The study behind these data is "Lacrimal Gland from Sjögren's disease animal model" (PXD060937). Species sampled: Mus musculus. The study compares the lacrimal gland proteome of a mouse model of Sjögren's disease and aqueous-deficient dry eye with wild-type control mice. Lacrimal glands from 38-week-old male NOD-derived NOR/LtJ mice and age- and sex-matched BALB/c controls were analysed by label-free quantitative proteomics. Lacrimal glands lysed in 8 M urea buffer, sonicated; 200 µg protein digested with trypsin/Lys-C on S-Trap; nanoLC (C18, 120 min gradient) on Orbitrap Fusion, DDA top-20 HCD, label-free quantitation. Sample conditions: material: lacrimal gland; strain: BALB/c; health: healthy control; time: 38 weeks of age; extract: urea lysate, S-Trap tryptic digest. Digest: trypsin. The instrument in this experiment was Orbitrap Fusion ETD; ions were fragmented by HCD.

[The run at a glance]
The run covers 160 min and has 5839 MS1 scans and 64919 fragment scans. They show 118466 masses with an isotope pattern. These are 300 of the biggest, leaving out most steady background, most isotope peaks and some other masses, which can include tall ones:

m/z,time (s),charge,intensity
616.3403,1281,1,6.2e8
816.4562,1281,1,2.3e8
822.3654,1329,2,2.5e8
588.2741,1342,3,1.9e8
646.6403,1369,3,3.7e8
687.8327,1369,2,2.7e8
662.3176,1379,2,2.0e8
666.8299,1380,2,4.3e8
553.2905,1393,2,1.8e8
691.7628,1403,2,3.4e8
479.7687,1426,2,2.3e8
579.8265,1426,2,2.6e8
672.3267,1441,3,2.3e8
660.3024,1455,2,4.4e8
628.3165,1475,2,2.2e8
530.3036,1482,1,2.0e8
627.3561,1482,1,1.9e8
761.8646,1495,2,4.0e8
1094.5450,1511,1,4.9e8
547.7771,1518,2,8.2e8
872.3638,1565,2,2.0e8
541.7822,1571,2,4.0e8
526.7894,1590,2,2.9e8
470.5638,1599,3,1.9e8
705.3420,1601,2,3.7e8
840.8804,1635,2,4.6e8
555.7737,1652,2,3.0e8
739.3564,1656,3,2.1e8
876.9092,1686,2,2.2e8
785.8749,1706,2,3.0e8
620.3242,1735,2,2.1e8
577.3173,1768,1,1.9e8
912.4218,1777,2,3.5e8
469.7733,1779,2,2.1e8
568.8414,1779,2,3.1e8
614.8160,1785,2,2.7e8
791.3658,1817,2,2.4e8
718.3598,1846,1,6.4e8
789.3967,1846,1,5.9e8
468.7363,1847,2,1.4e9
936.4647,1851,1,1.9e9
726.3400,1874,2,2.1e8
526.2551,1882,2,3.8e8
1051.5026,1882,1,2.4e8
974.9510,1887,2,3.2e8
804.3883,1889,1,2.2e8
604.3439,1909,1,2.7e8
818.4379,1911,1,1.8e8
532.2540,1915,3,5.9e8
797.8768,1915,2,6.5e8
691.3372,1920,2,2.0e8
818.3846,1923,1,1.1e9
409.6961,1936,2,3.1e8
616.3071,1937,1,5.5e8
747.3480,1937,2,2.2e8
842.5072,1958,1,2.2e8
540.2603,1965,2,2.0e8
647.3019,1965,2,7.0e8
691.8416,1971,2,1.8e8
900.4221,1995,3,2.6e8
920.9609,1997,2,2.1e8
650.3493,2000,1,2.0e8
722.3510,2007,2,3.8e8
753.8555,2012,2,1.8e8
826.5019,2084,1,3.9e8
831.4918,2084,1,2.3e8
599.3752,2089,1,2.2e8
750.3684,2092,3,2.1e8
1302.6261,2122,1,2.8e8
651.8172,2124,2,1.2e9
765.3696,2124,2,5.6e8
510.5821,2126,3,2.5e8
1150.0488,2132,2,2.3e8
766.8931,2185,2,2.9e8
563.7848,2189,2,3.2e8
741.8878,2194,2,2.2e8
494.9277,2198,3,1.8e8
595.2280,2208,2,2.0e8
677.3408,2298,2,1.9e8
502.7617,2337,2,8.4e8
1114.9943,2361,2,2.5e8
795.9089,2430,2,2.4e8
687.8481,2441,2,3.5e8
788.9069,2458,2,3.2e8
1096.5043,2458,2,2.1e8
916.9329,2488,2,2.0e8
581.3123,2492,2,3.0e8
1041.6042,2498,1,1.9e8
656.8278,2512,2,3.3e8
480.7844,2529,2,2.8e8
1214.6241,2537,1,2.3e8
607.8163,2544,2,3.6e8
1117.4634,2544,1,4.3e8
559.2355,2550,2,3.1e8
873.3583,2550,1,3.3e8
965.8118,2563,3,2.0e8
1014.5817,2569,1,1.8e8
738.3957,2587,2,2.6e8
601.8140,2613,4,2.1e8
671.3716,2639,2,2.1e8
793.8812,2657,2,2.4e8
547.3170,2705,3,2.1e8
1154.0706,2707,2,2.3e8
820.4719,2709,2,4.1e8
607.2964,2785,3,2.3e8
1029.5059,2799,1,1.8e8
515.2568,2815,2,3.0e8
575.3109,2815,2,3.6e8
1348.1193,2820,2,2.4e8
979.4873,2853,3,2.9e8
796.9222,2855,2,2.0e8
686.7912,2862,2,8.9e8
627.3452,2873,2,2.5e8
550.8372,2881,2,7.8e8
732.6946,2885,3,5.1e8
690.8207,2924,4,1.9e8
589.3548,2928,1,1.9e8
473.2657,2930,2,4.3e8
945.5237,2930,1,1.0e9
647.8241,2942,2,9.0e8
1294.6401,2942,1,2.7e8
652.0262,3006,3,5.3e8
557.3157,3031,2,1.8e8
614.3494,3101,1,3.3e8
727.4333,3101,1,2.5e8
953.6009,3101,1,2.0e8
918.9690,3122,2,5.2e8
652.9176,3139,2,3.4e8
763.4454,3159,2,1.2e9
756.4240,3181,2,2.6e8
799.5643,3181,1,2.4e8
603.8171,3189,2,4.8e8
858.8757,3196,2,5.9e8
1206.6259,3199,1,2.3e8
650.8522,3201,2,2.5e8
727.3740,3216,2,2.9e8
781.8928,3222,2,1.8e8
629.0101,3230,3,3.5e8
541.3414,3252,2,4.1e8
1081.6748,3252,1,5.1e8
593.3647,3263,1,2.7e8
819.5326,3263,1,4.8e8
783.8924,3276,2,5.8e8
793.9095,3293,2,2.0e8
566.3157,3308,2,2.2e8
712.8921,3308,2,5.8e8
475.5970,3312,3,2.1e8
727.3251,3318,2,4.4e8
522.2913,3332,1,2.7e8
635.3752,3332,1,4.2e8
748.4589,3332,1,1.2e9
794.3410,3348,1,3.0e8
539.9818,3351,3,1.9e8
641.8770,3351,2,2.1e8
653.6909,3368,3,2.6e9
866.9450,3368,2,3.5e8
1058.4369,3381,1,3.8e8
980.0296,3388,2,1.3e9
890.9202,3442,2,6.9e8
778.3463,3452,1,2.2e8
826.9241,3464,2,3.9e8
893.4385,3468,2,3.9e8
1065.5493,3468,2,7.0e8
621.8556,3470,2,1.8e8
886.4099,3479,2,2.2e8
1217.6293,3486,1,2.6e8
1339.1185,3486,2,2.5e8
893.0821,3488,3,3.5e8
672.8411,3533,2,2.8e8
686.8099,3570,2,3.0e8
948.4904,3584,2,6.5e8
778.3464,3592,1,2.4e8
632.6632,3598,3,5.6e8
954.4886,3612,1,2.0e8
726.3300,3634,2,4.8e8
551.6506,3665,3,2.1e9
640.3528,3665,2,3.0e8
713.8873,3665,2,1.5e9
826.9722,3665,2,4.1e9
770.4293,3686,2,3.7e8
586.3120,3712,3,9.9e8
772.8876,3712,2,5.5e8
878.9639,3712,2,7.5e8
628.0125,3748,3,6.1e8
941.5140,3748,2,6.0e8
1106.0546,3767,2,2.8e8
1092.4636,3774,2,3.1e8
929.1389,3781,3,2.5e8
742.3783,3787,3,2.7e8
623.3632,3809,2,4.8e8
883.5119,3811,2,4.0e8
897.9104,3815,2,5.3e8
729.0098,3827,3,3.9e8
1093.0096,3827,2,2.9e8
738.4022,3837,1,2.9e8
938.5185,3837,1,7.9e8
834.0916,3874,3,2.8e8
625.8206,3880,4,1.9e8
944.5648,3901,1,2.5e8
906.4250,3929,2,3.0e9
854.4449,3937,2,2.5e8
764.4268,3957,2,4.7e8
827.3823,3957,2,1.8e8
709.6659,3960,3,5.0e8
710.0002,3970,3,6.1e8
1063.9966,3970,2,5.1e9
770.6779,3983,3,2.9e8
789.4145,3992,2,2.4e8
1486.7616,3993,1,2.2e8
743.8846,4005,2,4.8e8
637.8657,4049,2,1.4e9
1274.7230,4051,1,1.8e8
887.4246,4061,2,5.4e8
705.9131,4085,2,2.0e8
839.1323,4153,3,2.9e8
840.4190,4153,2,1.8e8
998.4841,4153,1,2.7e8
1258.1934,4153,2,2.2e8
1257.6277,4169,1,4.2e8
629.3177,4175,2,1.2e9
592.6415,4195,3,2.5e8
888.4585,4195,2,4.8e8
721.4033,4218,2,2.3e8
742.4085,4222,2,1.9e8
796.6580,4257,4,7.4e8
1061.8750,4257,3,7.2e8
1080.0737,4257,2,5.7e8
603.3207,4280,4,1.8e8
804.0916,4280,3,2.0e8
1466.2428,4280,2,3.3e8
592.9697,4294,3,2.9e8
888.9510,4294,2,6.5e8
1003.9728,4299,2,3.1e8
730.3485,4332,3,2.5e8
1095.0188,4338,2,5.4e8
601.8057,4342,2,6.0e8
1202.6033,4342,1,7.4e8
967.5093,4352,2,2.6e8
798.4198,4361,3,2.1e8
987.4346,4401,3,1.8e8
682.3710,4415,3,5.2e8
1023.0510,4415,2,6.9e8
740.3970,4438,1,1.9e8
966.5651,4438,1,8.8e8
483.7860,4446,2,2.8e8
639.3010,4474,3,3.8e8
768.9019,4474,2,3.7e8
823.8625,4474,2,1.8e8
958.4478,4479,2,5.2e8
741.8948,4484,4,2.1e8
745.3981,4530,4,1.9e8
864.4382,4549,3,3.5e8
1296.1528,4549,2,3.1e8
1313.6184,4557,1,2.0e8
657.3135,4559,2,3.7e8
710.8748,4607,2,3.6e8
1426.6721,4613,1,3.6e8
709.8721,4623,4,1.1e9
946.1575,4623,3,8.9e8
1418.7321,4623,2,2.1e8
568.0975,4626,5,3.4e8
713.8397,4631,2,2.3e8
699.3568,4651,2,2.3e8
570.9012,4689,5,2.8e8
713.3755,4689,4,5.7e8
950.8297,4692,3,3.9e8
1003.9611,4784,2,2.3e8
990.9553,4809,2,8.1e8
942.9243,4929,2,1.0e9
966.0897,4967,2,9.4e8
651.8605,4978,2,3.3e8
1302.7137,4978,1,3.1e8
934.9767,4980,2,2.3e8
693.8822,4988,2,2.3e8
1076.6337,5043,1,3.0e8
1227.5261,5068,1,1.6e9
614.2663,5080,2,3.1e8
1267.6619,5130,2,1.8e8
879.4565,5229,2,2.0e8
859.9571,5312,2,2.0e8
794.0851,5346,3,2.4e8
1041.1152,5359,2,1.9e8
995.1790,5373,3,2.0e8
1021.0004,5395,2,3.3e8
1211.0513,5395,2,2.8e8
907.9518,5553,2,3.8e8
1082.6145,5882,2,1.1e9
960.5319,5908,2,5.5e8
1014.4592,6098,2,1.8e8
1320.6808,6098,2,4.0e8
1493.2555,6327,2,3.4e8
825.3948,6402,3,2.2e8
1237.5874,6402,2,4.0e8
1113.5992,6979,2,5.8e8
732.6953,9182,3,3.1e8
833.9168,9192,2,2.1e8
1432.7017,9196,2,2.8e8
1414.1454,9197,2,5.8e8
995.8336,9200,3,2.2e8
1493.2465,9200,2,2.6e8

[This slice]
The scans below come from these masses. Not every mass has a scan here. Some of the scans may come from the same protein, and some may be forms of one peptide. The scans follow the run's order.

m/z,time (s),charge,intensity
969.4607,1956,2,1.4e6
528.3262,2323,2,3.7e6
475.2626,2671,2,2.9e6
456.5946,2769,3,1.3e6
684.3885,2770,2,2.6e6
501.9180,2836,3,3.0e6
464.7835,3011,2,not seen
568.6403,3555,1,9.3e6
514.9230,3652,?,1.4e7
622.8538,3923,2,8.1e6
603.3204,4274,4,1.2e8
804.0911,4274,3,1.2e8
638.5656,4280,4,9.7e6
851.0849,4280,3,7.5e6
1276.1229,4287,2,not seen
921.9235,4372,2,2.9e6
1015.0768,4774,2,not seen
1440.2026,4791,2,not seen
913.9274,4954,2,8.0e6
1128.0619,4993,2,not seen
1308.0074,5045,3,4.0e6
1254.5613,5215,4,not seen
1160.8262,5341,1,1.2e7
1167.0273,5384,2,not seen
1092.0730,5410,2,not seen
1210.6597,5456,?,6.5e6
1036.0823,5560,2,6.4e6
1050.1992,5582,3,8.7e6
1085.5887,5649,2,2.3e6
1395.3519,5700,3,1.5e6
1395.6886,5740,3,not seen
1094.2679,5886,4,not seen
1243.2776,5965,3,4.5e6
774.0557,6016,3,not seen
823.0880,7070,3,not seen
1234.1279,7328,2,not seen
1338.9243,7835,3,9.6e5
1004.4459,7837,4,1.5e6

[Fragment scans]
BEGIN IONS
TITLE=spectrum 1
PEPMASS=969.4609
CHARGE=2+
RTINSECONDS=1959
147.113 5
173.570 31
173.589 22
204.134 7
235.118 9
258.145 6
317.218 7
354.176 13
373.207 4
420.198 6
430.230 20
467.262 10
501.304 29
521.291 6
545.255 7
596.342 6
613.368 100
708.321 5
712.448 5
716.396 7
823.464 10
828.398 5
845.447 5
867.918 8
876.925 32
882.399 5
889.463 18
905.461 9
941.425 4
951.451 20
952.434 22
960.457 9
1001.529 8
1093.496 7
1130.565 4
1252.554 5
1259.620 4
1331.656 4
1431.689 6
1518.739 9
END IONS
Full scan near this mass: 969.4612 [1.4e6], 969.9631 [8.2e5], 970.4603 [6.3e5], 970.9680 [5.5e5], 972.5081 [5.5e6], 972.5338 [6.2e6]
Candidate sequences:
#1 NAPHSTAEEGVEGSAPSLGK | high
From: Fibroblast growth factor-binding protein 1 (Fgfbp1, O70514)
Explained peaks:
y(1) +K 147.113
y(2) +G 204.134
y(3) +L 317.218
y(5) +PS 501.304
y(8) +GSA 716.396
y(9) +E 845.447
y(11) +GV 1001.529
y(12) +E 1130.565
y(13) +E 1259.620
y(15) +TA 1431.689
y(16) +S 1518.739
y(17)(2+) +H 828.398
y(18)(2+) +P 876.925
b(4) 420.198
b(11) 1093.496
y(18)-H2O(2+) 867.918
parent-H2O(2+) 960.457
SLG internal 258.145

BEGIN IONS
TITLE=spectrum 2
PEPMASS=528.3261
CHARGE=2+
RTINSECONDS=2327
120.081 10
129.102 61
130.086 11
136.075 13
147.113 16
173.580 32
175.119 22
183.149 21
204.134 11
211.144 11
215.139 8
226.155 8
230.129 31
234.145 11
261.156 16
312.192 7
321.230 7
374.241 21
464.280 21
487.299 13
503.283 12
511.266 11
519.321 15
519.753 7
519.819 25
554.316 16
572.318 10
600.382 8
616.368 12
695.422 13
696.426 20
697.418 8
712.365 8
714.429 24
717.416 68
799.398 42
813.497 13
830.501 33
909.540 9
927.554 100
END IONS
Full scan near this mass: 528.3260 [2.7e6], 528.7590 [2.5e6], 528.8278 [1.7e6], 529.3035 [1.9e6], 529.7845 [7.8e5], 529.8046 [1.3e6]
Candidate sequences:
#1 KPITLELGGK | high
From: 4-trimethylaminobutyraldehyde dehydrogenase (Aldh9a1, Q9JLJ2)
Explained peaks:
y(1) +K 147.113
y(2) +G 204.134
y(3) +G 261.156
y(4) +L 374.241
y(5) +E 503.283
y(6) +L 616.368
y(7) +T 717.416
y(8) +I 830.501
y(9) +P 927.554
y(9)(2+) 464.280
b(2) +KP 226.155
b(9) 909.540
y(1)-H2O 129.102
y(1)-NH3 130.086
b(3)-H2O 321.230
parent-H2O(2+) 519.321
parent-NH3(2+) 519.819
PI-CO internal 183.149
PI internal 211.144
IT internal 215.139
PIT internal 312.192
PITLE internal 554.316

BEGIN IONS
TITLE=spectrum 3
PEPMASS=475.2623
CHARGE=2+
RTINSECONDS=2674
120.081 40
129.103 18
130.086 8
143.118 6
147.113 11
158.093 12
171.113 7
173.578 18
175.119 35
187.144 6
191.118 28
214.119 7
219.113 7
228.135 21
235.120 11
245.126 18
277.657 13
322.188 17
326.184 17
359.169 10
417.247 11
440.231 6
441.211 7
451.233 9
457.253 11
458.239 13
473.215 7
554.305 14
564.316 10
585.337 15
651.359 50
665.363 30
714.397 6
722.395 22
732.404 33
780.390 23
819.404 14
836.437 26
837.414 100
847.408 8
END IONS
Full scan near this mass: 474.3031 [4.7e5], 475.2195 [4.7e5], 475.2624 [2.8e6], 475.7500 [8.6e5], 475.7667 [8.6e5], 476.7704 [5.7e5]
Candidate sequences:
#1 INAPHLER | high
From: 4-trimethylaminobutyraldehyde dehydrogenase (Aldh9a1, Q9JLJ2)
Explained peaks:
y(1) +R 175.119
y(3) +LE 417.247
y(4) +H 554.305
y(4)(2+) 277.657
y(5) +P 651.359
y(5)(2+) 326.184
y(6) +A 722.395
y(7) +N 836.437
b(2) +IN 228.135
y(1)-NH3 158.093
y(7)-NH3 819.404

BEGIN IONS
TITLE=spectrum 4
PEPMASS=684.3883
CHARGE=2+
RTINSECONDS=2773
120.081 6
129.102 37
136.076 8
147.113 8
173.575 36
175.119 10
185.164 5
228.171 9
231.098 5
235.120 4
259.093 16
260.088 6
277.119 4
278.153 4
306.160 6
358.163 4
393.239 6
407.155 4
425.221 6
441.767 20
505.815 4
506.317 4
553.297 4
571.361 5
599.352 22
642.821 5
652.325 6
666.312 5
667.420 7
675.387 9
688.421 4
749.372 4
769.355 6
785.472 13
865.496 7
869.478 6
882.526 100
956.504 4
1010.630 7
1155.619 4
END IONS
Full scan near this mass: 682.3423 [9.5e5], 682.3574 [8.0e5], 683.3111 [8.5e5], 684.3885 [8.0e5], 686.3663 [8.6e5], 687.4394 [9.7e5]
Candidate sequences:
#1 EEVKPPGIVIMR | high
From: Phytanoyl-CoA dioxygenase, peroxisomal (Phyh, O35386)
Explained peaks:
y(1) +R 175.119
y(2) +M 306.160
y(6) 688.421
y(7) +P 785.472
y(7)(2+) 393.239
y(8) +P 882.526
y(8)(2+) 441.767
y(9) +K 1010.630
y(9)(2+) 505.815
b(2) +EE 259.093
b(3) +V 358.163
y(8)-NH3 865.496
a(2) 231.098
parent-H2O(2+) 675.387
VK internal 228.171
y(9)(2+) M+1 506.317

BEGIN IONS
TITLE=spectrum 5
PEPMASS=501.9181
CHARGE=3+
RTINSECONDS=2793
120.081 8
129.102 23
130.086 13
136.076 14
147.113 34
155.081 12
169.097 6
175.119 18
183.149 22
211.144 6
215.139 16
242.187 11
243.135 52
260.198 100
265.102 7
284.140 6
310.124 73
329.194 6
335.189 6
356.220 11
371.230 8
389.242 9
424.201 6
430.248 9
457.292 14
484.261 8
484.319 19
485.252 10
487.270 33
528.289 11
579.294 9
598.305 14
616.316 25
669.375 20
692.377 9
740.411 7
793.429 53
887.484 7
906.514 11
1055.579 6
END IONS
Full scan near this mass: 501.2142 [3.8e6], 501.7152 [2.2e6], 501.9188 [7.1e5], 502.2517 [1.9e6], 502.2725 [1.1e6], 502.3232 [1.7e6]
Candidate sequences:
#1 YPGMPAFAPDKPGR | high
From: Serum paraoxonase/lactonase 3 (Pon3, Q62087)
Explained peaks:
y(1) +R 175.119
y(3) +PG 329.194
y(4) +K 457.292
y(6) +PD 669.375
y(6)(2+) 335.189
y(7) +A 740.411
y(8) +F 887.484
y(10) +PA 1055.579
y(10)(2+) 528.289
F immonium 120.081
Y immonium 136.076

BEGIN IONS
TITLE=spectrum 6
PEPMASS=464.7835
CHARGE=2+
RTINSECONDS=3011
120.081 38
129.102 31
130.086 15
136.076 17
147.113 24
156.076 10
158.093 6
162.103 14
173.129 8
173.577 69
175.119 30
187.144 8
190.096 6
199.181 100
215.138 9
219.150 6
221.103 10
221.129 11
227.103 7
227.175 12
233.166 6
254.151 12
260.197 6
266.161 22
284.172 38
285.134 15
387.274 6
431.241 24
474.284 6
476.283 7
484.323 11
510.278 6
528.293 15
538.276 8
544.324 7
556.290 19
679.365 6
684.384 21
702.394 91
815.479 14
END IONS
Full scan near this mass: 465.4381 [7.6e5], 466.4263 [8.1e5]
Candidate sequences:
#1 LIGTIFHK | high
From: Serum paraoxonase/lactonase 3 (Pon3, Q62087)
Explained peaks:
y(1) +K 147.113
y(2) +H 284.172
y(3) +F 431.241
y(4) +I 544.324
y(6) +GT 702.394
y(7) +I 815.479
b(2) +LI 227.175
y(1)-H2O 129.102
y(1)-NH3 130.086
y(2)-H2O 266.161
y(6)-H2O 684.384
a(2) 199.181
TI-CO internal 187.144
TI internal 215.138
FH internal 285.134
F immonium 120.081

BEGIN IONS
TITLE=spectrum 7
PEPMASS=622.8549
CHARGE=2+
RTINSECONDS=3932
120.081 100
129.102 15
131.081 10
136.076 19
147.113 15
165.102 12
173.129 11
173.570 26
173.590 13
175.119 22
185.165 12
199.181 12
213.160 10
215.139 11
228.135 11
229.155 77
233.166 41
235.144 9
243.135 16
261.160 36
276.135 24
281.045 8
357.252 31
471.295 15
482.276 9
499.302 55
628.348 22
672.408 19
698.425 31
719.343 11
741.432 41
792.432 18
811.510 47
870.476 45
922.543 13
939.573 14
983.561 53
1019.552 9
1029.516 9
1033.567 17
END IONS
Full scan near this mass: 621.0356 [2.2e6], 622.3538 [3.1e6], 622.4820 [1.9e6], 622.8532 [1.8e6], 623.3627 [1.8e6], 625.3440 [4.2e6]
Candidate sequences:
#1 SAFQINLNPLK | fairly high
From: Synaptophysin-like protein 1 (Sypl1, O09117)
Explained peaks:
y(1) +K 147.113
y(3) +PL 357.252
y(4) +N 471.295
y(6) +NL 698.425
y(7) +I 811.510
y(8) +Q 939.573
y(1)-H2O 129.102
y(8)-NH3 922.543
a(2) 131.081
F immonium 120.081
Likely interfering peptide: LFLELEPQVR, 2+, precursor 622.36. Ions: y(1) 175.119, b(2) 261.160, y(4) 499.302, y(5) 628.348, y(6) 741.432, y(7) 870.476, y(8) 983.561

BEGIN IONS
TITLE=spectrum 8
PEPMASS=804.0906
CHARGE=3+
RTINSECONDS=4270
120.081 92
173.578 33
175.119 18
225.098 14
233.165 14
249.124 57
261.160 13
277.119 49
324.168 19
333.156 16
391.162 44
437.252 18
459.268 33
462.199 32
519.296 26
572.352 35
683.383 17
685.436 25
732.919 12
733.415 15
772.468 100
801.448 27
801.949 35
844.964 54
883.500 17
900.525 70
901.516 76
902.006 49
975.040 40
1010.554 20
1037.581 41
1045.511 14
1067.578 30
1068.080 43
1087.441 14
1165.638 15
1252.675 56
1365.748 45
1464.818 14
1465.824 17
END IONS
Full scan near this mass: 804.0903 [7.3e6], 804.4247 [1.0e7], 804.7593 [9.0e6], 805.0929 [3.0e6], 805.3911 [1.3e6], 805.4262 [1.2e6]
Candidate sequences:
#1 FENAFLSHVISQHQSLLGNIR | high
From: ATP synthase F(1) complex subunit alpha, mitochondrial (Atp5f1a, Q03265)
Explained peaks:
y(1) +R 175.119
y(4) +GNI 459.268
y(5) +L 572.352
y(6) +L 685.436
y(7) +S 772.468
y(8) +Q 900.525
y(9) +H 1037.581
y(9)(2+) 519.296
y(10) +Q 1165.638
y(11) +S 1252.675
y(12)(2+) +I 683.383
y(13) +V 1464.818
y(13)(2+) 732.919
y(14)(2+) +H 801.448
y(15)(2+) +S 844.964
y(17)(2+) +FL 975.040
y(18)(2+) +A 1010.554
y(19)(2+) +N 1067.578
b(2) +FE 277.119
b(3) +N 391.162
b(4) +A 462.199
b(9) 1045.511
y(8)-NH3 883.500
a(2) 249.124
SH internal 225.098
FL-CO internal 233.165
FL internal 261.160
SHV internal 324.168
NAF internal 333.156
LSHV internal 437.252
F immonium 120.081
y(13)(2+) M+1 733.415
y(14)(2+) M+1 801.949
y(19)(2+) M+1 1068.080
y(13) M+1 1465.824

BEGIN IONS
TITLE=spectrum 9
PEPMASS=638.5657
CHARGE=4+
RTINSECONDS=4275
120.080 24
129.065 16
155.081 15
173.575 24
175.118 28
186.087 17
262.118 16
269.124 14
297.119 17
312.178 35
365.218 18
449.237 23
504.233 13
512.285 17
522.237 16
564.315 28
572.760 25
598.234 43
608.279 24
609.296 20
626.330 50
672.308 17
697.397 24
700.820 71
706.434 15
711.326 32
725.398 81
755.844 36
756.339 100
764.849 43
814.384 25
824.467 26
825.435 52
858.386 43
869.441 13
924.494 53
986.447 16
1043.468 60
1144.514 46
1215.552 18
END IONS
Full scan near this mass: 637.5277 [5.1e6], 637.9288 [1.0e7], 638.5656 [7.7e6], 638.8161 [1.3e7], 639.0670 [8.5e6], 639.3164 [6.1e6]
Candidate sequences:
#1 AGAPPGLFNVVQGGAATGQFLC(mmts)HHR | high
From: 4-trimethylaminobutyraldehyde dehydrogenase (Aldh9a1, Q9JLJ2)
Explained peaks:
y(1) +R 175.118
y(2) +H 312.178
y(3) +H 449.237
y(4) +C(mmts) 598.234
y(6) +FL 858.386
y(7) +Q 986.447
y(8) +G 1043.468
y(8)(2+) 522.237
y(9) +T 1144.514
y(9)(2+) 572.760
y(10) +A 1215.552
y(10)(2+) 608.279
y(12)(2+) +GA 672.308
y(13)(2+) +G 700.820
y(14)(2+) +Q 764.849
y(15)(2+) +V 814.384
b(2) +AG 129.065
b(7) 564.315
b(10) +FNV 924.494
y(14)-H2O(2+) 755.844
y(14)-NH3(2+) 756.339
PG internal 155.081
QG internal 186.087
FN internal 262.118
PPGL internal 365.218
PPGLF internal 512.285
PPGLFN internal 626.330
F immonium 120.080

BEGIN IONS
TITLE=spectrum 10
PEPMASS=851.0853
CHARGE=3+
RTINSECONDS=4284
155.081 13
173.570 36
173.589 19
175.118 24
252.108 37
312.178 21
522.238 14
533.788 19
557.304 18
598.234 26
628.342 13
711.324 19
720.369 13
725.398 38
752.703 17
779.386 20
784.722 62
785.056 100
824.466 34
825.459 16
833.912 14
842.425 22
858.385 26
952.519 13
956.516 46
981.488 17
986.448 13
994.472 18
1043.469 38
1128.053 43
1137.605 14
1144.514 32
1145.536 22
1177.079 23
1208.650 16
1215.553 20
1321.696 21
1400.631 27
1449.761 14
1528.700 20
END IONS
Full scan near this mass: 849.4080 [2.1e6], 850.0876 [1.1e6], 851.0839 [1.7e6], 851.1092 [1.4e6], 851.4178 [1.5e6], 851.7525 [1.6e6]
Same neutral mass as scan 9, at another charge and at about the same time. Recurring here: that scan's y(2), y(4), y(6), y(7), y(8), y(8)(2+), y(9) and y(10).
Candidate sequences:
#1 AGAPPGLFNVVQGGAATGQFLC(mmts)HHR | high
From: 4-trimethylaminobutyraldehyde dehydrogenase (Aldh9a1, Q9JLJ2)
Explained peaks:
y(1) +R 175.118
y(2) +H 312.178
y(4) +C(mmts)H 598.234
y(5) +L 711.324
y(6) +F 858.385
y(7) +Q 986.448
y(8) +G 1043.469
y(8)(2+) 522.238
y(9) +T 1144.514
y(10) +A 1215.553
y(13) +GGA 1400.631
y(14) +Q 1528.700
y(18)(2+) 994.472
y(21)(2+) +PGL 1128.053
y(22)(3+) +P 784.722
b(13) 1208.650
PGLFNV internal 628.342
y(22)(3+) M+1 785.056

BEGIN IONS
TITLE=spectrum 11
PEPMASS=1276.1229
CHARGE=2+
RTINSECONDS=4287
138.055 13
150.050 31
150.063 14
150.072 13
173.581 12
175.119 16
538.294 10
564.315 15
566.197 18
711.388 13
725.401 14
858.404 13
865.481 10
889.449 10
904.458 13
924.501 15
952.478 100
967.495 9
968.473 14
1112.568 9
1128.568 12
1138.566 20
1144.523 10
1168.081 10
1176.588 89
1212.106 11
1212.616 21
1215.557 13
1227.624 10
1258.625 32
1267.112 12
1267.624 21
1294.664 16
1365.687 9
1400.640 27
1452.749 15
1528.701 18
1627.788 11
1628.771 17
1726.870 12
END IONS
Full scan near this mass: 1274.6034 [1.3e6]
The same neutral mass as scan 9, in a different charge state and at about the same time. Shared peaks include scan 9's b(7), b(10), y(1), y(9) and y(10).
Candidate sequences:
#1 AGAPPGLFNVVQGGAATGQFLC(mmts)HHR | fairly high
From: 4-trimethylaminobutyraldehyde dehydrogenase (Aldh9a1, Q9JLJ2)
Explained peaks:
y(1) +R 175.119
y(9) 1144.523
y(10) +A 1215.557
y(13) +GGA 1400.640
y(14) +Q 1528.701
y(22)(2+) 1176.588
y(23)(2+) +A 1212.106
b(7) 564.315
b(8) +F 711.388
b(10) +NV 924.501
y(22)-NH3(2+) 1168.081
parent-NH3(2+) 1267.624
y(23)(2+) M+1 1212.616

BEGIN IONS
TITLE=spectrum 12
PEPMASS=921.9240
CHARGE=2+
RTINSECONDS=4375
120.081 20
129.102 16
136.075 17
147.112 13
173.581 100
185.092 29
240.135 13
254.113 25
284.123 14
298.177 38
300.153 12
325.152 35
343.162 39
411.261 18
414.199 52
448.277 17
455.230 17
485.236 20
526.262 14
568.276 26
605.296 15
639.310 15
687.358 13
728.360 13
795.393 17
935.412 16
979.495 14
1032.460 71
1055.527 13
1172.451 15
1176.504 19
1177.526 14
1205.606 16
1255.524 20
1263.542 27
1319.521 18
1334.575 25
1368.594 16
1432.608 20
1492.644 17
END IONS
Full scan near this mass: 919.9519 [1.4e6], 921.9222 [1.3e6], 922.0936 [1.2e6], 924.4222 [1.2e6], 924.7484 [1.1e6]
Candidate sequences:
#1 SPLIIFSDC(mmts)NM(ox)ENAVK | fairly high
From: 4-trimethylaminobutyraldehyde dehydrogenase (Aldh9a1, Q9JLJ2)
Explained peaks:
y(1) +K 147.112
y(10) 1172.451
y(11) +F 1319.521
y(12) +I 1432.608
b(2) +SP 185.092
b(3) +L 298.177
b(4) +I 411.261
y(1)-H2O 129.102
y(12)-CH4SO 1368.594
F immonium 120.081

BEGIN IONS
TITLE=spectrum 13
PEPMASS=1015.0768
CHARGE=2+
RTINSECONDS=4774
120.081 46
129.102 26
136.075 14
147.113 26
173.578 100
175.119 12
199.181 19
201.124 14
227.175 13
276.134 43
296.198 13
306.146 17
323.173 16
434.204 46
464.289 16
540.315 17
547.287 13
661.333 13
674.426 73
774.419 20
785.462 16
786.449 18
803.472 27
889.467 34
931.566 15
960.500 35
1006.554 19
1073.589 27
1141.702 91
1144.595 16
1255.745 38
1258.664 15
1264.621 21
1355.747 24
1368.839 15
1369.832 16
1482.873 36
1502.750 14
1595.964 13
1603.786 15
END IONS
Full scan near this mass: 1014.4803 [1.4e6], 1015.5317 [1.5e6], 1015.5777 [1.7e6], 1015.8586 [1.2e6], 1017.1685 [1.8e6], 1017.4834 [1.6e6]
Relative to scan 7, the neutral mass is about 784.44 Da heavier. Shared peaks include scan 7's y(1). Shifted by that mass: scan 7's y(3) to 1141.702 (y(10) here), y(4) to 1255.745 (y(11) here), y(6) to 1482.873 (y(13) here), y(7) to 1595.964 (y(14) here).
Candidate sequences:
#1 SAFQINLNPLKEPLGFIK | high
From: Synaptophysin-like protein 1 (Sypl1, O09117)
Explained peaks:
y(1) +K 147.113
y(4) +GFI 464.289
y(6) +PL 674.426
y(7) +E 803.472
y(8) +K 931.566
y(10) +PL 1141.702
y(11) +N 1255.745
y(12) +L 1368.839
y(13) +N 1482.873
y(14) +I 1595.964
b(3) +SAF 306.146
b(4) +Q 434.204
b(5) +I 547.287
b(6) +N 661.333
b(7) +L 774.419
b(12) 1355.747
y(1)-H2O 129.102
y(7)-H2O 785.462
y(7)-NH3 786.449
FQ internal 276.134
F immonium 120.081
y(12) M+1 1369.832

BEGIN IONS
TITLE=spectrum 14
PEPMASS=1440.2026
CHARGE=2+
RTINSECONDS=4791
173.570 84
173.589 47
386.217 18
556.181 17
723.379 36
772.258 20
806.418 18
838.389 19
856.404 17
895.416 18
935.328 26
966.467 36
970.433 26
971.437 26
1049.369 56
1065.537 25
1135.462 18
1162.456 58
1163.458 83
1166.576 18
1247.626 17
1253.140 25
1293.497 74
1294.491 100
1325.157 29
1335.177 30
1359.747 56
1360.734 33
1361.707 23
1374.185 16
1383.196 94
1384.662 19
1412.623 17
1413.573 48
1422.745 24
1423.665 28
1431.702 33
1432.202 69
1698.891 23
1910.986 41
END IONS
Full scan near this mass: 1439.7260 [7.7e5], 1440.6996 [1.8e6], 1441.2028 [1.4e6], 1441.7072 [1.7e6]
Candidate sequences:
#1 DPYHETLNPDSHLIENVVTTFAPNR | low
From: Laminin subunit beta-1 (Lamb1, P02469), if the peptide is right
Explained peaks:
y(3) +PNR 386.217
y(7) 806.418
y(12) 1360.734
b(8) 970.433
y(23)-H2O(2+) 1325.157
y(24)-NH3(2+) 1374.185
b(7)-H2O 838.389
parent-NH3(2+) 1431.702
b(8) M+1 971.437
parent-NH3(2+) M+1 1432.202

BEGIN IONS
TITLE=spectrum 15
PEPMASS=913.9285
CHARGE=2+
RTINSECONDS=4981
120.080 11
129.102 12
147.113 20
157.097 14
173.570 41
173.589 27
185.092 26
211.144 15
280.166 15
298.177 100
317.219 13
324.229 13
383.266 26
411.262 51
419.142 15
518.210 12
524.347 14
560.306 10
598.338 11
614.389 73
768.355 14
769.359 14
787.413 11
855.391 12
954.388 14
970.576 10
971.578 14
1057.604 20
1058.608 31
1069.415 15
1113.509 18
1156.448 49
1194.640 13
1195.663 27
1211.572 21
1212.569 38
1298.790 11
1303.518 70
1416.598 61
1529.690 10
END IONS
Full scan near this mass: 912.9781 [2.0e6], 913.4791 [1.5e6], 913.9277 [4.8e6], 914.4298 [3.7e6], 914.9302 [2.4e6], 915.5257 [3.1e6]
Relative to scan 12, this peptide measures about 15.99 Da lighter. Recurring here: that scan's b(2), b(3), b(4) and y(1). Shifted by that mass: that scan's y(10) to 1156.448, y(11) to 1303.518, y(12) to 1416.598.
Candidate sequences:
#1 SPLIIFSDC(mmts)NMENAVK | high
From: 4-trimethylaminobutyraldehyde dehydrogenase (Aldh9a1, Q9JLJ2)
Explained peaks:
y(1) +K 147.113
y(3) +AV 317.219
y(5) +EN 560.306
y(8) +C(mmts)NM 954.388
y(9) +D 1069.415
y(10) +S 1156.448
y(11) +F 1303.518
y(12) +I 1416.598
y(13) +I 1529.690
b(2) +SP 185.092
b(3) +L 298.177
b(4) +I 411.262
b(5) +I 524.347
y(1)-H2O 129.102
b(3)-H2O 280.166
a(2) 157.097
a(4) 383.266
PL internal 211.144
PLI internal 324.229
F immonium 120.080

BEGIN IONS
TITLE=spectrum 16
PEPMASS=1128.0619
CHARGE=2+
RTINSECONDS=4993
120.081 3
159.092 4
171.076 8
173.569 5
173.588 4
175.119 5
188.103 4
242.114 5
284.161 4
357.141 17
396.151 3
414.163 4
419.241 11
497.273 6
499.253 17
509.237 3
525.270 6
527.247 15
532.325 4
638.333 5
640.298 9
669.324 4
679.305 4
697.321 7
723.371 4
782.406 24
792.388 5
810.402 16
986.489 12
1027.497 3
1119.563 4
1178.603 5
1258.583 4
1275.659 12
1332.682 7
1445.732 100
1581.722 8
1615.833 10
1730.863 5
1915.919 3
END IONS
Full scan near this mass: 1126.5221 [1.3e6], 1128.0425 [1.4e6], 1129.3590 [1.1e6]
Candidate sequences:
#1 TVEYSKARYSM(ox)LIGQSYSR | low
From: Pregnancy-specific beta-1-glycoprotein 27 (Psg27, Q497W2), if the peptide is right
Explained peaks:
y(1) +R 175.119
y(5) 640.298
y(6) +G 697.321
y(7) +I 810.402
b(12) 1445.732
b(12)(2+) 723.371
b(14) +IG 1615.833
y(6)-H2O 679.305
y(7)-H2O 792.388
y(9)-NH3(2+) 527.247
parent-NH3(2+) 1119.563

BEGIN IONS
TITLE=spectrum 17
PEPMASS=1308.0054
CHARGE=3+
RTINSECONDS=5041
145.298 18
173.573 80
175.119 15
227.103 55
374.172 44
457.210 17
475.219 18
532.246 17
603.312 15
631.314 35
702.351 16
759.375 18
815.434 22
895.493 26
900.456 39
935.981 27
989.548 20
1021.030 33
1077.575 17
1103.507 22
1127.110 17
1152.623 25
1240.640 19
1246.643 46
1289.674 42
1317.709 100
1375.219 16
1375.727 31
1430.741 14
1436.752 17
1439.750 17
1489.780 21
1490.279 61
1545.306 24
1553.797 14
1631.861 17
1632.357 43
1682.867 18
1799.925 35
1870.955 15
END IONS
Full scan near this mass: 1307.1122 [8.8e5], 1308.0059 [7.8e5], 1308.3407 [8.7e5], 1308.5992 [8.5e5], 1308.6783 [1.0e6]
Candidate sequences:
#1 ALPEFTGVQTQDPNAVVIGLAPEHFHYQLLNQAFR with an M+1 precursor | medium
#2 ALPEFTGVQTQ(deam)DPNAVVIGLAPEHFHYQLLNQAFR | very low
Either deamidation, or the instrument picked a heavier isotope.
From: Haloacid dehalogenase-like hydrolase domain-containing protein 2 (Hdhd2, Q3UGR5)
Explained peaks, taking the likeliest candidate:
y(1) +R 175.119
y(8) 989.548
y(9) +Y 1152.623
y(10) +H 1289.674
y(11) +F 1436.752
y(14) +PEH 1799.925
y(14)(2+) 900.456
y(15) +A 1870.955
y(15)(2+) 935.981
y(17)(2+) +GL 1021.030
y(18)(2+) +I 1077.575
y(19)(2+) +V 1127.110
y(23)(2+) 1317.709
y(24)(2+) +D 1375.219
y(26)(2+) +TQ 1489.780
y(27)(2+) +Q 1553.797
y(29)(2+) +GV 1631.861
b(8) 815.434
y(25)-NH3(2+) 1430.741
y(27)-NH3(2+) 1545.306
PE internal 227.103
PEF internal 374.172
PEFT internal 475.219
PEFTG internal 532.246
PEFTGV internal 631.314
y(24)(2+) M+1 1375.727
y(26)(2+) M+1 1490.279
y(29)(2+) M+1 1632.357

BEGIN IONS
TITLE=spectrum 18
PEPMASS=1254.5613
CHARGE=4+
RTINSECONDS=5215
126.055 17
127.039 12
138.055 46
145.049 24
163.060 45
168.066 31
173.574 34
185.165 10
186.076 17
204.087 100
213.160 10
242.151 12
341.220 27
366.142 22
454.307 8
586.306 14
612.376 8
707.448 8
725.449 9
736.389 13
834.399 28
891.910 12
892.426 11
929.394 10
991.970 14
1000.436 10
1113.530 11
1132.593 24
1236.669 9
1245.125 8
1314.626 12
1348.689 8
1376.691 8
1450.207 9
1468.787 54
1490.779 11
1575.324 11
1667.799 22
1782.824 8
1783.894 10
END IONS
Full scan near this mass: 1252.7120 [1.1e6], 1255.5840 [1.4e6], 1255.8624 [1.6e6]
Candidate sequences: unassigned

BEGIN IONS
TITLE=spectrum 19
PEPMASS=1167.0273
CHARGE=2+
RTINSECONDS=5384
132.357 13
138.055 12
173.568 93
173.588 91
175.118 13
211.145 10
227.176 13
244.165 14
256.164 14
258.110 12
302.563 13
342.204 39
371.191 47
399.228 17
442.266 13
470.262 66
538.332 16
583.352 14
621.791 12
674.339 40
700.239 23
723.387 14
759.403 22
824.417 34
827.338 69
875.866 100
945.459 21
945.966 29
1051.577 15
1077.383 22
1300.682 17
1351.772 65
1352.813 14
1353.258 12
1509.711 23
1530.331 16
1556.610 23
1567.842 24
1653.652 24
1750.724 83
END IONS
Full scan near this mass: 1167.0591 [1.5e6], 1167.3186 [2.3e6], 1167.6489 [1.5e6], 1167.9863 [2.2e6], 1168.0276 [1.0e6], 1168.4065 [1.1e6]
Candidate sequences:
#1 AIVDALPPPC(mmts)ESAC(mmts)SLPTDVDK | fairly high
From: Inorganic pyrophosphatase (Ppa1, Q9D819)
Explained peaks:
y(6) 674.339
y(14) 1556.610
y(15) +P 1653.652
y(15)(2+) 827.338
y(16) +P 1750.724
y(16)(2+) 875.866
b(4) 399.228
b(5) +A 470.262
b(6) +L 583.352
a(5) 442.266

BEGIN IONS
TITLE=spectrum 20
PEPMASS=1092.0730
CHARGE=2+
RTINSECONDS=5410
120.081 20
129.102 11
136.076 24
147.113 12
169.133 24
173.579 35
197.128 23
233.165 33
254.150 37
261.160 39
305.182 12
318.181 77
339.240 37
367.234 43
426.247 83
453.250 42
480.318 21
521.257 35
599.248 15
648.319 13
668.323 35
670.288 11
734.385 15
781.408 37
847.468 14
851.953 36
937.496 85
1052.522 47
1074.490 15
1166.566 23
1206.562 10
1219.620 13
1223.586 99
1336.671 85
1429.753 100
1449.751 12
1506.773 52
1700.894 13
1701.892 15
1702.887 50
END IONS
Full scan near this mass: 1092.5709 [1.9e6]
Candidate sequences:
#1 IFGYPVGIIGNNGVLFSESAK with an M+1 precursor | fairly high
From: Methylcrotonoyl-CoA carboxylase beta chain, mitochondrial (Mccc2, Q3ULD5)
Explained peaks:
y(1) +K 147.113
y(3) +SA 305.182
y(5) +SE 521.257
y(6) +F 668.323
y(7) +L 781.408
y(9) +GV 937.496
b(2) +IF 261.160
b(3) +G 318.181
b(7) 734.385
b(8) +I 847.468
y(1)-H2O 129.102
a(2) 233.165
PVG internal 254.150
PVGI internal 367.234
PVGII internal 480.318
F immonium 120.081
Y immonium 136.076

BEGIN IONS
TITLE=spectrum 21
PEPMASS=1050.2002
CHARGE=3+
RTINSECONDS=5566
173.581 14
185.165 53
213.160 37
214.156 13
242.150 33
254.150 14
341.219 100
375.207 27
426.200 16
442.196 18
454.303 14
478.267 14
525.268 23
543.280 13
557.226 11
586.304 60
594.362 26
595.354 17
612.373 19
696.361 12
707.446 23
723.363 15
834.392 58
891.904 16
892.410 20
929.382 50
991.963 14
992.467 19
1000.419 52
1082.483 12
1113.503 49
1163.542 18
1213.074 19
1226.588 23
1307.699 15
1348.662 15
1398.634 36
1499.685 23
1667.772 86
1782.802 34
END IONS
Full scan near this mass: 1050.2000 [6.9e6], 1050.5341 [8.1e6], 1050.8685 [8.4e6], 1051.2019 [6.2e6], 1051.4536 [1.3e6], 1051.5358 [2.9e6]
Candidate sequences:
#1 VIQLGTLVDNLTVDPATGDILAGC(mmts)HPNPMK | high
From: Serum paraoxonase/lactonase 3 (Pon3, Q62087)
Explained peaks:
y(3) +PMK 375.207
y(5) +PN 586.304
y(6) +H 723.363
y(8) +GC(mmts) 929.382
y(9) +A 1000.419
y(10) +L 1113.503
y(11) +I 1226.588
y(13) +GD 1398.634
y(14) +T 1499.685
y(16) +PA 1667.772
y(16)(2+) 834.392
y(17) +D 1782.802
y(17)(2+) 891.904
y(19)(2+) +TV 991.963
b(2) +VI 213.160
b(3) +Q 341.219
b(4) +L 454.303
b(6) +GT 612.373
b(6)-H2O 594.362
b(7)-H2O 707.446
a(2) 185.165
IQ-CO internal 214.156
IQ internal 242.150
PATGD internal 442.196
y(17)(2+) M+1 892.410
y(19)(2+) M+1 992.467

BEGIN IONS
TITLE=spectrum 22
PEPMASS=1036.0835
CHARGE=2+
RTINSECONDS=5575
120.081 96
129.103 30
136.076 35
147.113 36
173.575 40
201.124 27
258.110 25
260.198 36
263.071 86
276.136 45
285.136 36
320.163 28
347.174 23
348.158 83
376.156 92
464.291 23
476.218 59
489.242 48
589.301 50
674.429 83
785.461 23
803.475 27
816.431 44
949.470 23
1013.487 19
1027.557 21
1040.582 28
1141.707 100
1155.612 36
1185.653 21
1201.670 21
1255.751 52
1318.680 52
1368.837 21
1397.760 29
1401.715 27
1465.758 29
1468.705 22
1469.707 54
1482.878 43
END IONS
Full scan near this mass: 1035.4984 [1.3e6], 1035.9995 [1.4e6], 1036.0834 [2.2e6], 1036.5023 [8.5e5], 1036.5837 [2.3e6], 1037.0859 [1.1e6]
Against scan 13, this peptide measures about 42.01 Da heavier. Shared peaks include scan 13's y(1), y(4), y(6), y(7), y(10), y(11), y(12) and y(13). Shifted by that mass: that scan's b(3) to 348.158, b(4) to 476.218, b(5) to 589.301, b(7) to 816.431, b(12) to 1397.760.
Candidate sequences:
#1 (ac)-SAFQINLNPLKEPLGFIK | high
From: Synaptophysin-like protein 1 (Sypl1, O09117)
Explained peaks:
y(1) +K 147.113
y(2) +I 260.198
y(4) +GF 464.291
y(6) +PL 674.429
y(7) +E 803.475
y(10) +PLK 1141.707
y(11) +N 1255.751
y(12) +L 1368.837
y(13) +N 1482.878
b(3) +(ac)-SAF 348.158
b(4) +Q 476.218
b(5) +I 589.301
b(7) +NL 816.431
b(12) 1397.760
y(1)-H2O 129.103
y(7)-H2O 785.461
a(3) 320.163
FQ internal 276.136
AFQ internal 347.174
F immonium 120.081

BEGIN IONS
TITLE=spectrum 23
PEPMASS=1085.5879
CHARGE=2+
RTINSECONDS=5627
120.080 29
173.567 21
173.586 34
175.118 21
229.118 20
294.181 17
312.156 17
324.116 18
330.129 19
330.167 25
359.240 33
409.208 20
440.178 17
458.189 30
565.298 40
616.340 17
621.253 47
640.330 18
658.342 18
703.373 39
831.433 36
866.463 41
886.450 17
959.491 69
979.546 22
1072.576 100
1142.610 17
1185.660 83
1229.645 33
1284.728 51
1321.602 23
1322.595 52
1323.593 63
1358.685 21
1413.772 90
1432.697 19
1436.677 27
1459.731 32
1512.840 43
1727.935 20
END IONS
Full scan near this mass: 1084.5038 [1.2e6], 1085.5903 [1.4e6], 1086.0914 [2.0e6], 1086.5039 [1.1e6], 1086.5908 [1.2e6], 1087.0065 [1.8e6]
Candidate sequences:
#1 VETLSQVEVILQQSAADIAR | high
From: Laminin subunit beta-1 (Lamb1, P02469)
Explained peaks:
y(1) +R 175.118
y(3) +IA 359.240
y(6) +AAD 616.340
y(7) +S 703.373
y(8) +Q 831.433
y(9) +Q 959.491
y(10) +L 1072.576
y(11) +I 1185.660
y(12) +V 1284.728
y(13) +E 1413.772
y(14) +V 1512.840
y(16) +SQ 1727.935
b(2) +VE 229.118
b(3) +T 330.167
b(6) +LSQ 658.342
b(8) +VE 886.450
b(3)-H2O 312.156
b(6)-H2O 640.330

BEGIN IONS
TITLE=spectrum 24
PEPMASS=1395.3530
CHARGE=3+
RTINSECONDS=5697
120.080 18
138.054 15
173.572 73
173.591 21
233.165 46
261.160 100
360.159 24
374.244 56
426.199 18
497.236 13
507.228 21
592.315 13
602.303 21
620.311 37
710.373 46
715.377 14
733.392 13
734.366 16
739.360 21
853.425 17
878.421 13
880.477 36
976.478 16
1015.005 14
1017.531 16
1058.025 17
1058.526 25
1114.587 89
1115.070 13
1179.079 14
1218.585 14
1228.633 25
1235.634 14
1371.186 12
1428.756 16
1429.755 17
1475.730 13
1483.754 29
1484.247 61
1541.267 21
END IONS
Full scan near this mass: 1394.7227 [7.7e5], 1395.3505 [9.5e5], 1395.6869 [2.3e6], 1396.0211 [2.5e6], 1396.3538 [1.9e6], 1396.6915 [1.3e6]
Candidate sequences:
#1 IFLMDLNEQNPEAQALEISGGLDQESLNPHGISTFIDK | fairly high
From: Serum paraoxonase/lactonase 3 (Pon3, Q62087)
Explained peaks:
y(6) 710.373
y(8) +GI 880.477
y(9) +H 1017.531
y(10) +P 1114.587
y(11) +N 1228.633
y(13) +SL 1428.756
y(20)(2+) 1058.025
y(22)(2+) +EI 1179.079
y(23)(2+) +L 1235.634
y(28)(2+) 1483.754
b(2) +IF 261.160
b(3) +L 374.244
b(5) +MD 620.311
b(6) +L 733.392
b(8) +NE 976.478
b(10) +QN 1218.585
b(5)-H2O 602.303
b(6)-H2O 715.377
a(2) 233.165
a(5) 592.315
LMD internal 360.159
PEAQ internal 426.199
PEAQA internal 497.236
FLMD internal 507.228
F immonium 120.080
y(20)(2+) M+1 1058.526
y(13) M+1 1429.755
y(28)(2+) M+1 1484.247

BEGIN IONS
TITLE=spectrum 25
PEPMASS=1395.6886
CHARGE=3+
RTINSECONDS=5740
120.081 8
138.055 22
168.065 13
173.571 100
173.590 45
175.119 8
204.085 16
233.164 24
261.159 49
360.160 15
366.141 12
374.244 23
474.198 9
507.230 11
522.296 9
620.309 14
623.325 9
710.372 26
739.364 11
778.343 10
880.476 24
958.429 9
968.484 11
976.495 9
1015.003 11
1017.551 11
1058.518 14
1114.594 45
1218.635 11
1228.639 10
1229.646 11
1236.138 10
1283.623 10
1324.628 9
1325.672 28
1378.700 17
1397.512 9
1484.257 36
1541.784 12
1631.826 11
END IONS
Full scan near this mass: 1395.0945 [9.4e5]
Against scan 24, the neutral mass is about 1.01 Da heavier. The peaks in common include that scan's b(3), b(5), b(8), y(6), y(8), y(9), y(10) and y(11). Shifted by that mass, divided by the ion's charge: scan 24's y(20)(2+) to 1058.518, y(23)(2+) to 1236.138, y(28)(2+) to 1484.257.
Candidate sequences:
#1 IFLMDLNEQNPEAQALEISGGLDQ(deam)ESLNPHGISTFIDK | low
#2 IFLMDLNEQNPEAQALEISGGLDQESLN(deam)PHGISTFIDK | very low
#3 IFLMDLNEQNPEAQALEISGGLDQESLNPHGISTFIDK with an M+1 precursor | very low
From: Serum paraoxonase/lactonase 3 (Pon3, Q62087), if the peptide is right
Explained peaks, taking the likeliest candidate:
y(4) 522.296
y(6) +ST 710.372
y(8) +GI 880.476
y(9) +H 1017.551
y(10) +P 1114.594
y(11) +N 1228.639
y(19)(2+) 1015.003
y(20)(2+) +S 1058.518
y(23)(2+) +LEI 1236.138
y(28)(2+) 1484.257
b(2) +IF 261.159
b(3) +L 374.244
b(5) +MD 620.309
b(8) +LNE 976.495
a(2) 233.164
LMD internal 360.160
FLMD internal 507.230
F immonium 120.081
y(11) M+1 1229.646

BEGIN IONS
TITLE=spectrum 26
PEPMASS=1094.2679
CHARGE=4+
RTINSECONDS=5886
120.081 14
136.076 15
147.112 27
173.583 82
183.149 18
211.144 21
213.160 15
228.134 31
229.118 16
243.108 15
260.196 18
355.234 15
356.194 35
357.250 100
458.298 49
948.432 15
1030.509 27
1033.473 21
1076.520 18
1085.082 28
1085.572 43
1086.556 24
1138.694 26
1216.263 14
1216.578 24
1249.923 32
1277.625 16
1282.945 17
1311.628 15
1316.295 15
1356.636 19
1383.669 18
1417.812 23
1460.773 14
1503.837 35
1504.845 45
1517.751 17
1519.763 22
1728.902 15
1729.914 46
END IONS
Candidate sequences:
#1 LNQATVTSN(deam)RPGLFYGQC(mmts)SEIC(mmts)GSNHSFMPIVLEMVPLK | very low
#2 LNQATVTSNRPGLFYGQC(mmts)SEIC(mmts)GSN(deam)HSFMPIVLEMVPLK | very low
#3 LNQATVTSNRPGLFYGQ(deam)C(mmts)SEIC(mmts)GSNHSFMPIVLEMVPLK | very low
These differ only in where the modification sits.
From: Cytochrome c oxidase subunit 2 (Mtco2, P00405), if the peptide is right
Explained peaks, taking the likeliest candidate:
y(1) +K 147.112
y(2) +L 260.196
y(3) +P 357.250
y(10) 1138.694
y(13) +SFM 1503.837
y(33)(3+) 1249.923
y(34)(3+) +V 1282.945
b(2) +LN 228.134
b(3) +Q 356.194
b(10) 1086.556
F immonium 120.081
Y immonium 136.076
y(13) M+1 1504.845

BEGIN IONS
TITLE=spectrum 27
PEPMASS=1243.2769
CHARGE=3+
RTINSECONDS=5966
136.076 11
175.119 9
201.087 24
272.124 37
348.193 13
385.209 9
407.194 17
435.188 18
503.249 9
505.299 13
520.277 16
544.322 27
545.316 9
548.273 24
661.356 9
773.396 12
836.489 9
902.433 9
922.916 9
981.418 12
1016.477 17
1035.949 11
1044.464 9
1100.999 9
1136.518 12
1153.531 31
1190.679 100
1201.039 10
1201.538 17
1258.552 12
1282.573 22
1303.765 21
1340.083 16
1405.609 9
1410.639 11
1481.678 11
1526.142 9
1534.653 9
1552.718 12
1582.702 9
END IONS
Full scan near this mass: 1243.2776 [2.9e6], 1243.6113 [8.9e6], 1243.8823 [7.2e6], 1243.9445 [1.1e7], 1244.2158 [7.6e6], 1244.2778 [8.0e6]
Candidate sequences:
#1 ATEPQNC(mmts)HLIEGLENGSEDIDILPSGLAFISTGLK | low
From: Serum paraoxonase/lactonase 3 (Pon3, Q62087), if the peptide is right
Explained peaks:
y(5) 505.299
y(8) +AFI 836.489
y(12) 1190.679
y(13) +L 1303.765
FIS internal 348.193
Likely interfering peptide: AEAYLIEEMYDEAIQDYEAAQEHNENDQQIR, 3+, precursor 1243.55. Ions: y(1) 175.119, b(2) 201.087, b(3) 272.124, b(4) 435.188, y(4) 544.322, b(5) 548.273, b(6) 661.356, y(6) 773.396, y(7) 902.433, y(8) 1016.477, y(9) 1153.531, y(10) 1282.573, y(11) 1410.639, y(12) 1481.678, y(13) 1552.718

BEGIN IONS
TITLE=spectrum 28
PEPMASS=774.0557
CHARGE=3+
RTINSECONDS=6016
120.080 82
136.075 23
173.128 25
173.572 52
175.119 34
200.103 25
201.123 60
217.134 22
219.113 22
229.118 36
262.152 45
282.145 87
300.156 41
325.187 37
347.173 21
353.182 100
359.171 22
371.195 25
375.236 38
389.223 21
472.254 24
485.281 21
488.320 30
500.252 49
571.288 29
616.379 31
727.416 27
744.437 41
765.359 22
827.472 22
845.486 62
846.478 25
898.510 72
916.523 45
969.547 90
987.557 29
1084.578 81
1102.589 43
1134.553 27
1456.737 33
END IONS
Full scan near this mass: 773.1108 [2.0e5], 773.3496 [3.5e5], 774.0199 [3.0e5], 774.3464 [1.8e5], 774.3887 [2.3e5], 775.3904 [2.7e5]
Candidate sequences: no confident match

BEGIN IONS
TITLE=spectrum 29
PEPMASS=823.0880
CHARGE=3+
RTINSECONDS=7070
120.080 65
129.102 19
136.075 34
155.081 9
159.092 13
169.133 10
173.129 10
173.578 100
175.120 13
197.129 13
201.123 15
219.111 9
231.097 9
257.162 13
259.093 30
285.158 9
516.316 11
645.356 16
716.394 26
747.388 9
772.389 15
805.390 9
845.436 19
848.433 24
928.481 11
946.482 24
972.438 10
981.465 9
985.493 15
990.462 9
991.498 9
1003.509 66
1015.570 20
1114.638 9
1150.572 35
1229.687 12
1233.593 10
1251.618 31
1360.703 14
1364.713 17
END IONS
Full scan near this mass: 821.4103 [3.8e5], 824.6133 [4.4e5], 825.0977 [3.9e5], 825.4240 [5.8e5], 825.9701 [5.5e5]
Candidate sequences:
#1 EEIFGPVMSILTFGTEAEVLER | high
From: 4-trimethylaminobutyraldehyde dehydrogenase (Aldh9a1, Q9JLJ2)
Explained peaks:
y(1) +R 175.120
y(4) +VLE 516.316
y(5) +E 645.356
y(6) +A 716.394
y(7) +E 845.436
y(8) +T 946.482
y(9) +G 1003.509
y(10) +F 1150.572
y(11) +T 1251.618
y(12) +L 1364.713
y(15)(2+) +MSI 848.433
b(2) +EE 259.093
b(7) 772.389
b(9) +MS 990.462
y(8)-H2O 928.481
y(9)-H2O 985.493
y(11)-H2O 1233.593
b(9)-H2O 972.438
a(2) 231.097
GP internal 155.081
PV-CO internal 169.133
SI-CO internal 173.129
PV internal 197.129
SI internal 201.123
F immonium 120.080

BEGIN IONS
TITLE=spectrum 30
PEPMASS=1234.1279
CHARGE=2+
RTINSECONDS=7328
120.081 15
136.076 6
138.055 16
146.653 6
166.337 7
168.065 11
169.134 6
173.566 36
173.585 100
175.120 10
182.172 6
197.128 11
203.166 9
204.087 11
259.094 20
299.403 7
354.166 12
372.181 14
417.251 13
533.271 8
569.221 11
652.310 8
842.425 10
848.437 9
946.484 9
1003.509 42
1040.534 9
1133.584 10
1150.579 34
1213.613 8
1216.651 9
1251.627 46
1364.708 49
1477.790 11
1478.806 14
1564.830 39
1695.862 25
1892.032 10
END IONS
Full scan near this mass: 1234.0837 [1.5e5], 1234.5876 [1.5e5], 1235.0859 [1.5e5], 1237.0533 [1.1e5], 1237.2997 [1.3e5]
The same neutral mass as scan 29, at another charge, but 4 min later. The peaks in common include that scan's b(2), y(1), y(8), y(9), y(10), y(11), y(12) and y(15)(2+).
Candidate sequences:
#1 EEIFGPVMSILTFGTEAEVLER | high
From: 4-trimethylaminobutyraldehyde dehydrogenase (Aldh9a1, Q9JLJ2)
Explained peaks:
y(1) +R 175.120
y(3) +LE 417.251
y(8) 946.484
y(9) +G 1003.509
y(10) +F 1150.579
y(11) +T 1251.627
y(12) +L 1364.708
y(13) +I 1477.790
y(14) +S 1564.830
y(15) +M 1695.862
y(15)(2+) 848.437
b(2) +EE 259.094
b(3) +I 372.181
b(3)-H2O 354.166
PV-CO internal 169.134
PV internal 197.128
F immonium 120.081
y(13) M+1 1478.806

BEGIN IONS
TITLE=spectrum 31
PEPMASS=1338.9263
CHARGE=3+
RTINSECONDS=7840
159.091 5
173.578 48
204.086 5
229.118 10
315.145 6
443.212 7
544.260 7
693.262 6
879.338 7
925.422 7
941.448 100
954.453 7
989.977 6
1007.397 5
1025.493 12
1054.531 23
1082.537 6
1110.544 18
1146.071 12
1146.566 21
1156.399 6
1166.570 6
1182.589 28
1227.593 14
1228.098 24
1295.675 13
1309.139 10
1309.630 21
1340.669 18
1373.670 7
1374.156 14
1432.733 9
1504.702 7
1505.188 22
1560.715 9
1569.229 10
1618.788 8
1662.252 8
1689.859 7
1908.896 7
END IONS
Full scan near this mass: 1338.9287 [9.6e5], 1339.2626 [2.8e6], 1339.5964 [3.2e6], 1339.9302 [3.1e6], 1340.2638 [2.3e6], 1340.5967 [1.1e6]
Candidate sequences:
#1 LDVDTC(mmts)WQC(mmts)LEYYAGLAASMAGEHIQLPGGSFGYTR | high
From: 4-trimethylaminobutyraldehyde dehydrogenase (Aldh9a1, Q9JLJ2)
Explained peaks:
y(9) 941.448
y(10) +L 1054.531
y(11) +Q 1182.589
y(12) +I 1295.675
y(13) +H 1432.733
y(15) +GE 1618.788
y(16) +A 1689.859
y(18)(2+) +SM 954.453
y(19)(2+) +A 989.977
y(20)(2+) +A 1025.493
y(22)(2+) +GL 1110.544
y(23)(2+) +A 1146.071
y(24)(2+) +Y 1227.593
y(25)(2+) +Y 1309.139
y(26)(2+) +E 1373.670
y(28)(2+) +C(mmts)L 1504.702
b(2) +LD 229.118
b(4) +VD 443.212
b(5) +T 544.260
b(6) +C(mmts) 693.262
b(7) +W 879.338
b(8) +Q 1007.397
b(9) +C(mmts) 1156.399
WQ internal 315.145
W immonium 159.091
y(23)(2+) M+1 1146.566
y(24)(2+) M+1 1228.098
y(25)(2+) M+1 1309.630

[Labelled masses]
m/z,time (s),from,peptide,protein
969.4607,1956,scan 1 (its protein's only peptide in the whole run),NAPHSTAEEGVEGSAPSLGK,Fgfbp1 (rests on one peptide)
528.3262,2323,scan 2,KPITLELGGK,Aldh9a1
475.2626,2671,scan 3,INAPHLER,Aldh9a1
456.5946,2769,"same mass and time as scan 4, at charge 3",EEVKPPGIVIMR,Phyh
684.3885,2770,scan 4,EEVKPPGIVIMR,Phyh
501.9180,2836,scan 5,YPGMPAFAPDKPGR,Pon3
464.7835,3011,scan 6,LIGTIFHK,Pon3
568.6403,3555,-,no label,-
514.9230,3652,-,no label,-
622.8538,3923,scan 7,SAFQINLNPLK,Sypl1
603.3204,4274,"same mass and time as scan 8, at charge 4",FENAFLSHVISQHQSLLGNIR,Atp5f1a
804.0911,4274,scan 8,FENAFLSHVISQHQSLLGNIR,Atp5f1a
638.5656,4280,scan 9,AGAPPGLFNVVQGGAATGQFLC(mmts)HHR,Aldh9a1
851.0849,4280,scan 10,AGAPPGLFNVVQGGAATGQFLC(mmts)HHR,Aldh9a1
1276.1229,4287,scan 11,AGAPPGLFNVVQGGAATGQFLC(mmts)HHR,Aldh9a1
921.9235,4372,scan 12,SPLIIFSDC(mmts)NM(ox)ENAVK,Aldh9a1
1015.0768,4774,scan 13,SAFQINLNPLKEPLGFIK,Sypl1
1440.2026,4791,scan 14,DPYHETLNPDSHLIENVVTTFAPNR (uncertain),"Lamb1, if the peptide is right"
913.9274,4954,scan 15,SPLIIFSDC(mmts)NMENAVK,Aldh9a1
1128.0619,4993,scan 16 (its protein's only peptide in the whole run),TVEYSKARYSM(ox)LIGQSYSR (uncertain),"Psg27, if the peptide is right (rests on one peptide)"
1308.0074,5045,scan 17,ALPEFTGVQTQDPNAVVIGLAPEHFHYQLLNQAFR with an M+1 precursor (uncertain),Hdhd2
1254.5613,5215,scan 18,no label,-
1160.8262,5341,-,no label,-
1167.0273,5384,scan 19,AIVDALPPPC(mmts)ESAC(mmts)SLPTDVDK,Ppa1
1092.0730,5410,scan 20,IFGYPVGIIGNNGVLFSESAK with an M+1 precursor,Mccc2
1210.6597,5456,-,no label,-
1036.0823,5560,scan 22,(ac)-SAFQINLNPLKEPLGFIK,Sypl1
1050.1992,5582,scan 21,VIQLGTLVDNLTVDPATGDILAGC(mmts)HPNPMK,Pon3
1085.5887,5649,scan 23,VETLSQVEVILQQSAADIAR,Lamb1
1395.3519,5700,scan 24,IFLMDLNEQNPEAQALEISGGLDQESLNPHGISTFIDK,Pon3
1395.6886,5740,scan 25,IFLMDLNEQNPEAQALEISGGLDQ(deam)ESLNPHGISTFIDK (uncertain),"Pon3, if the peptide is right"
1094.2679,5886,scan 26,LNQATVTSN(deam)RPGLFYGQC(mmts)SEIC(mmts)GSNHSFMPIVLEMVPLK (only a guess),"Mtco2, if the peptide is right"
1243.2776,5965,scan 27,ATEPQNC(mmts)HLIEGLENGSEDIDILPSGLAFISTGLK (uncertain),"Pon3, if the peptide is right"
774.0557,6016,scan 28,no label,-
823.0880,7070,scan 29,EEIFGPVMSILTFGTEAEVLER,Aldh9a1
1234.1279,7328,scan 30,EEIFGPVMSILTFGTEAEVLER,Aldh9a1
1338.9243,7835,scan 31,LDVDTC(mmts)WQC(mmts)LEYYAGLAASMAGEHIQLPGGSFGYTR,Aldh9a1
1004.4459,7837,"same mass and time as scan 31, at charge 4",LDVDTC(mmts)WQC(mmts)LEYYAGLAASMAGEHIQLPGGSFGYTR,Aldh9a1

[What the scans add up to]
- Scans 2, 3, 9, 10, 11, 12, 15, 29, 30 and 31: 6 peptides of 4-trimethylaminobutyraldehyde dehydrogenase (Aldh9a1, Q9JLJ2). These scans cover residues 108-143, 199-223, 249-274, 331-338 and 390-411 of its 494 residues.
- Scans 5, 6, 21 and 24: 4 peptides of Serum paraoxonase/lactonase 3 (Pon3, Q62087). These scans cover residues 71-122, 260-289 and 341-348 of its 354 residues. Scans 25 and 27 may belong here too.
- Scans 7, 13 and 22: 2 peptides of Synaptophysin-like protein 1 (Sypl1, O09117). These scans cover residues 20-37 of its 261 residues.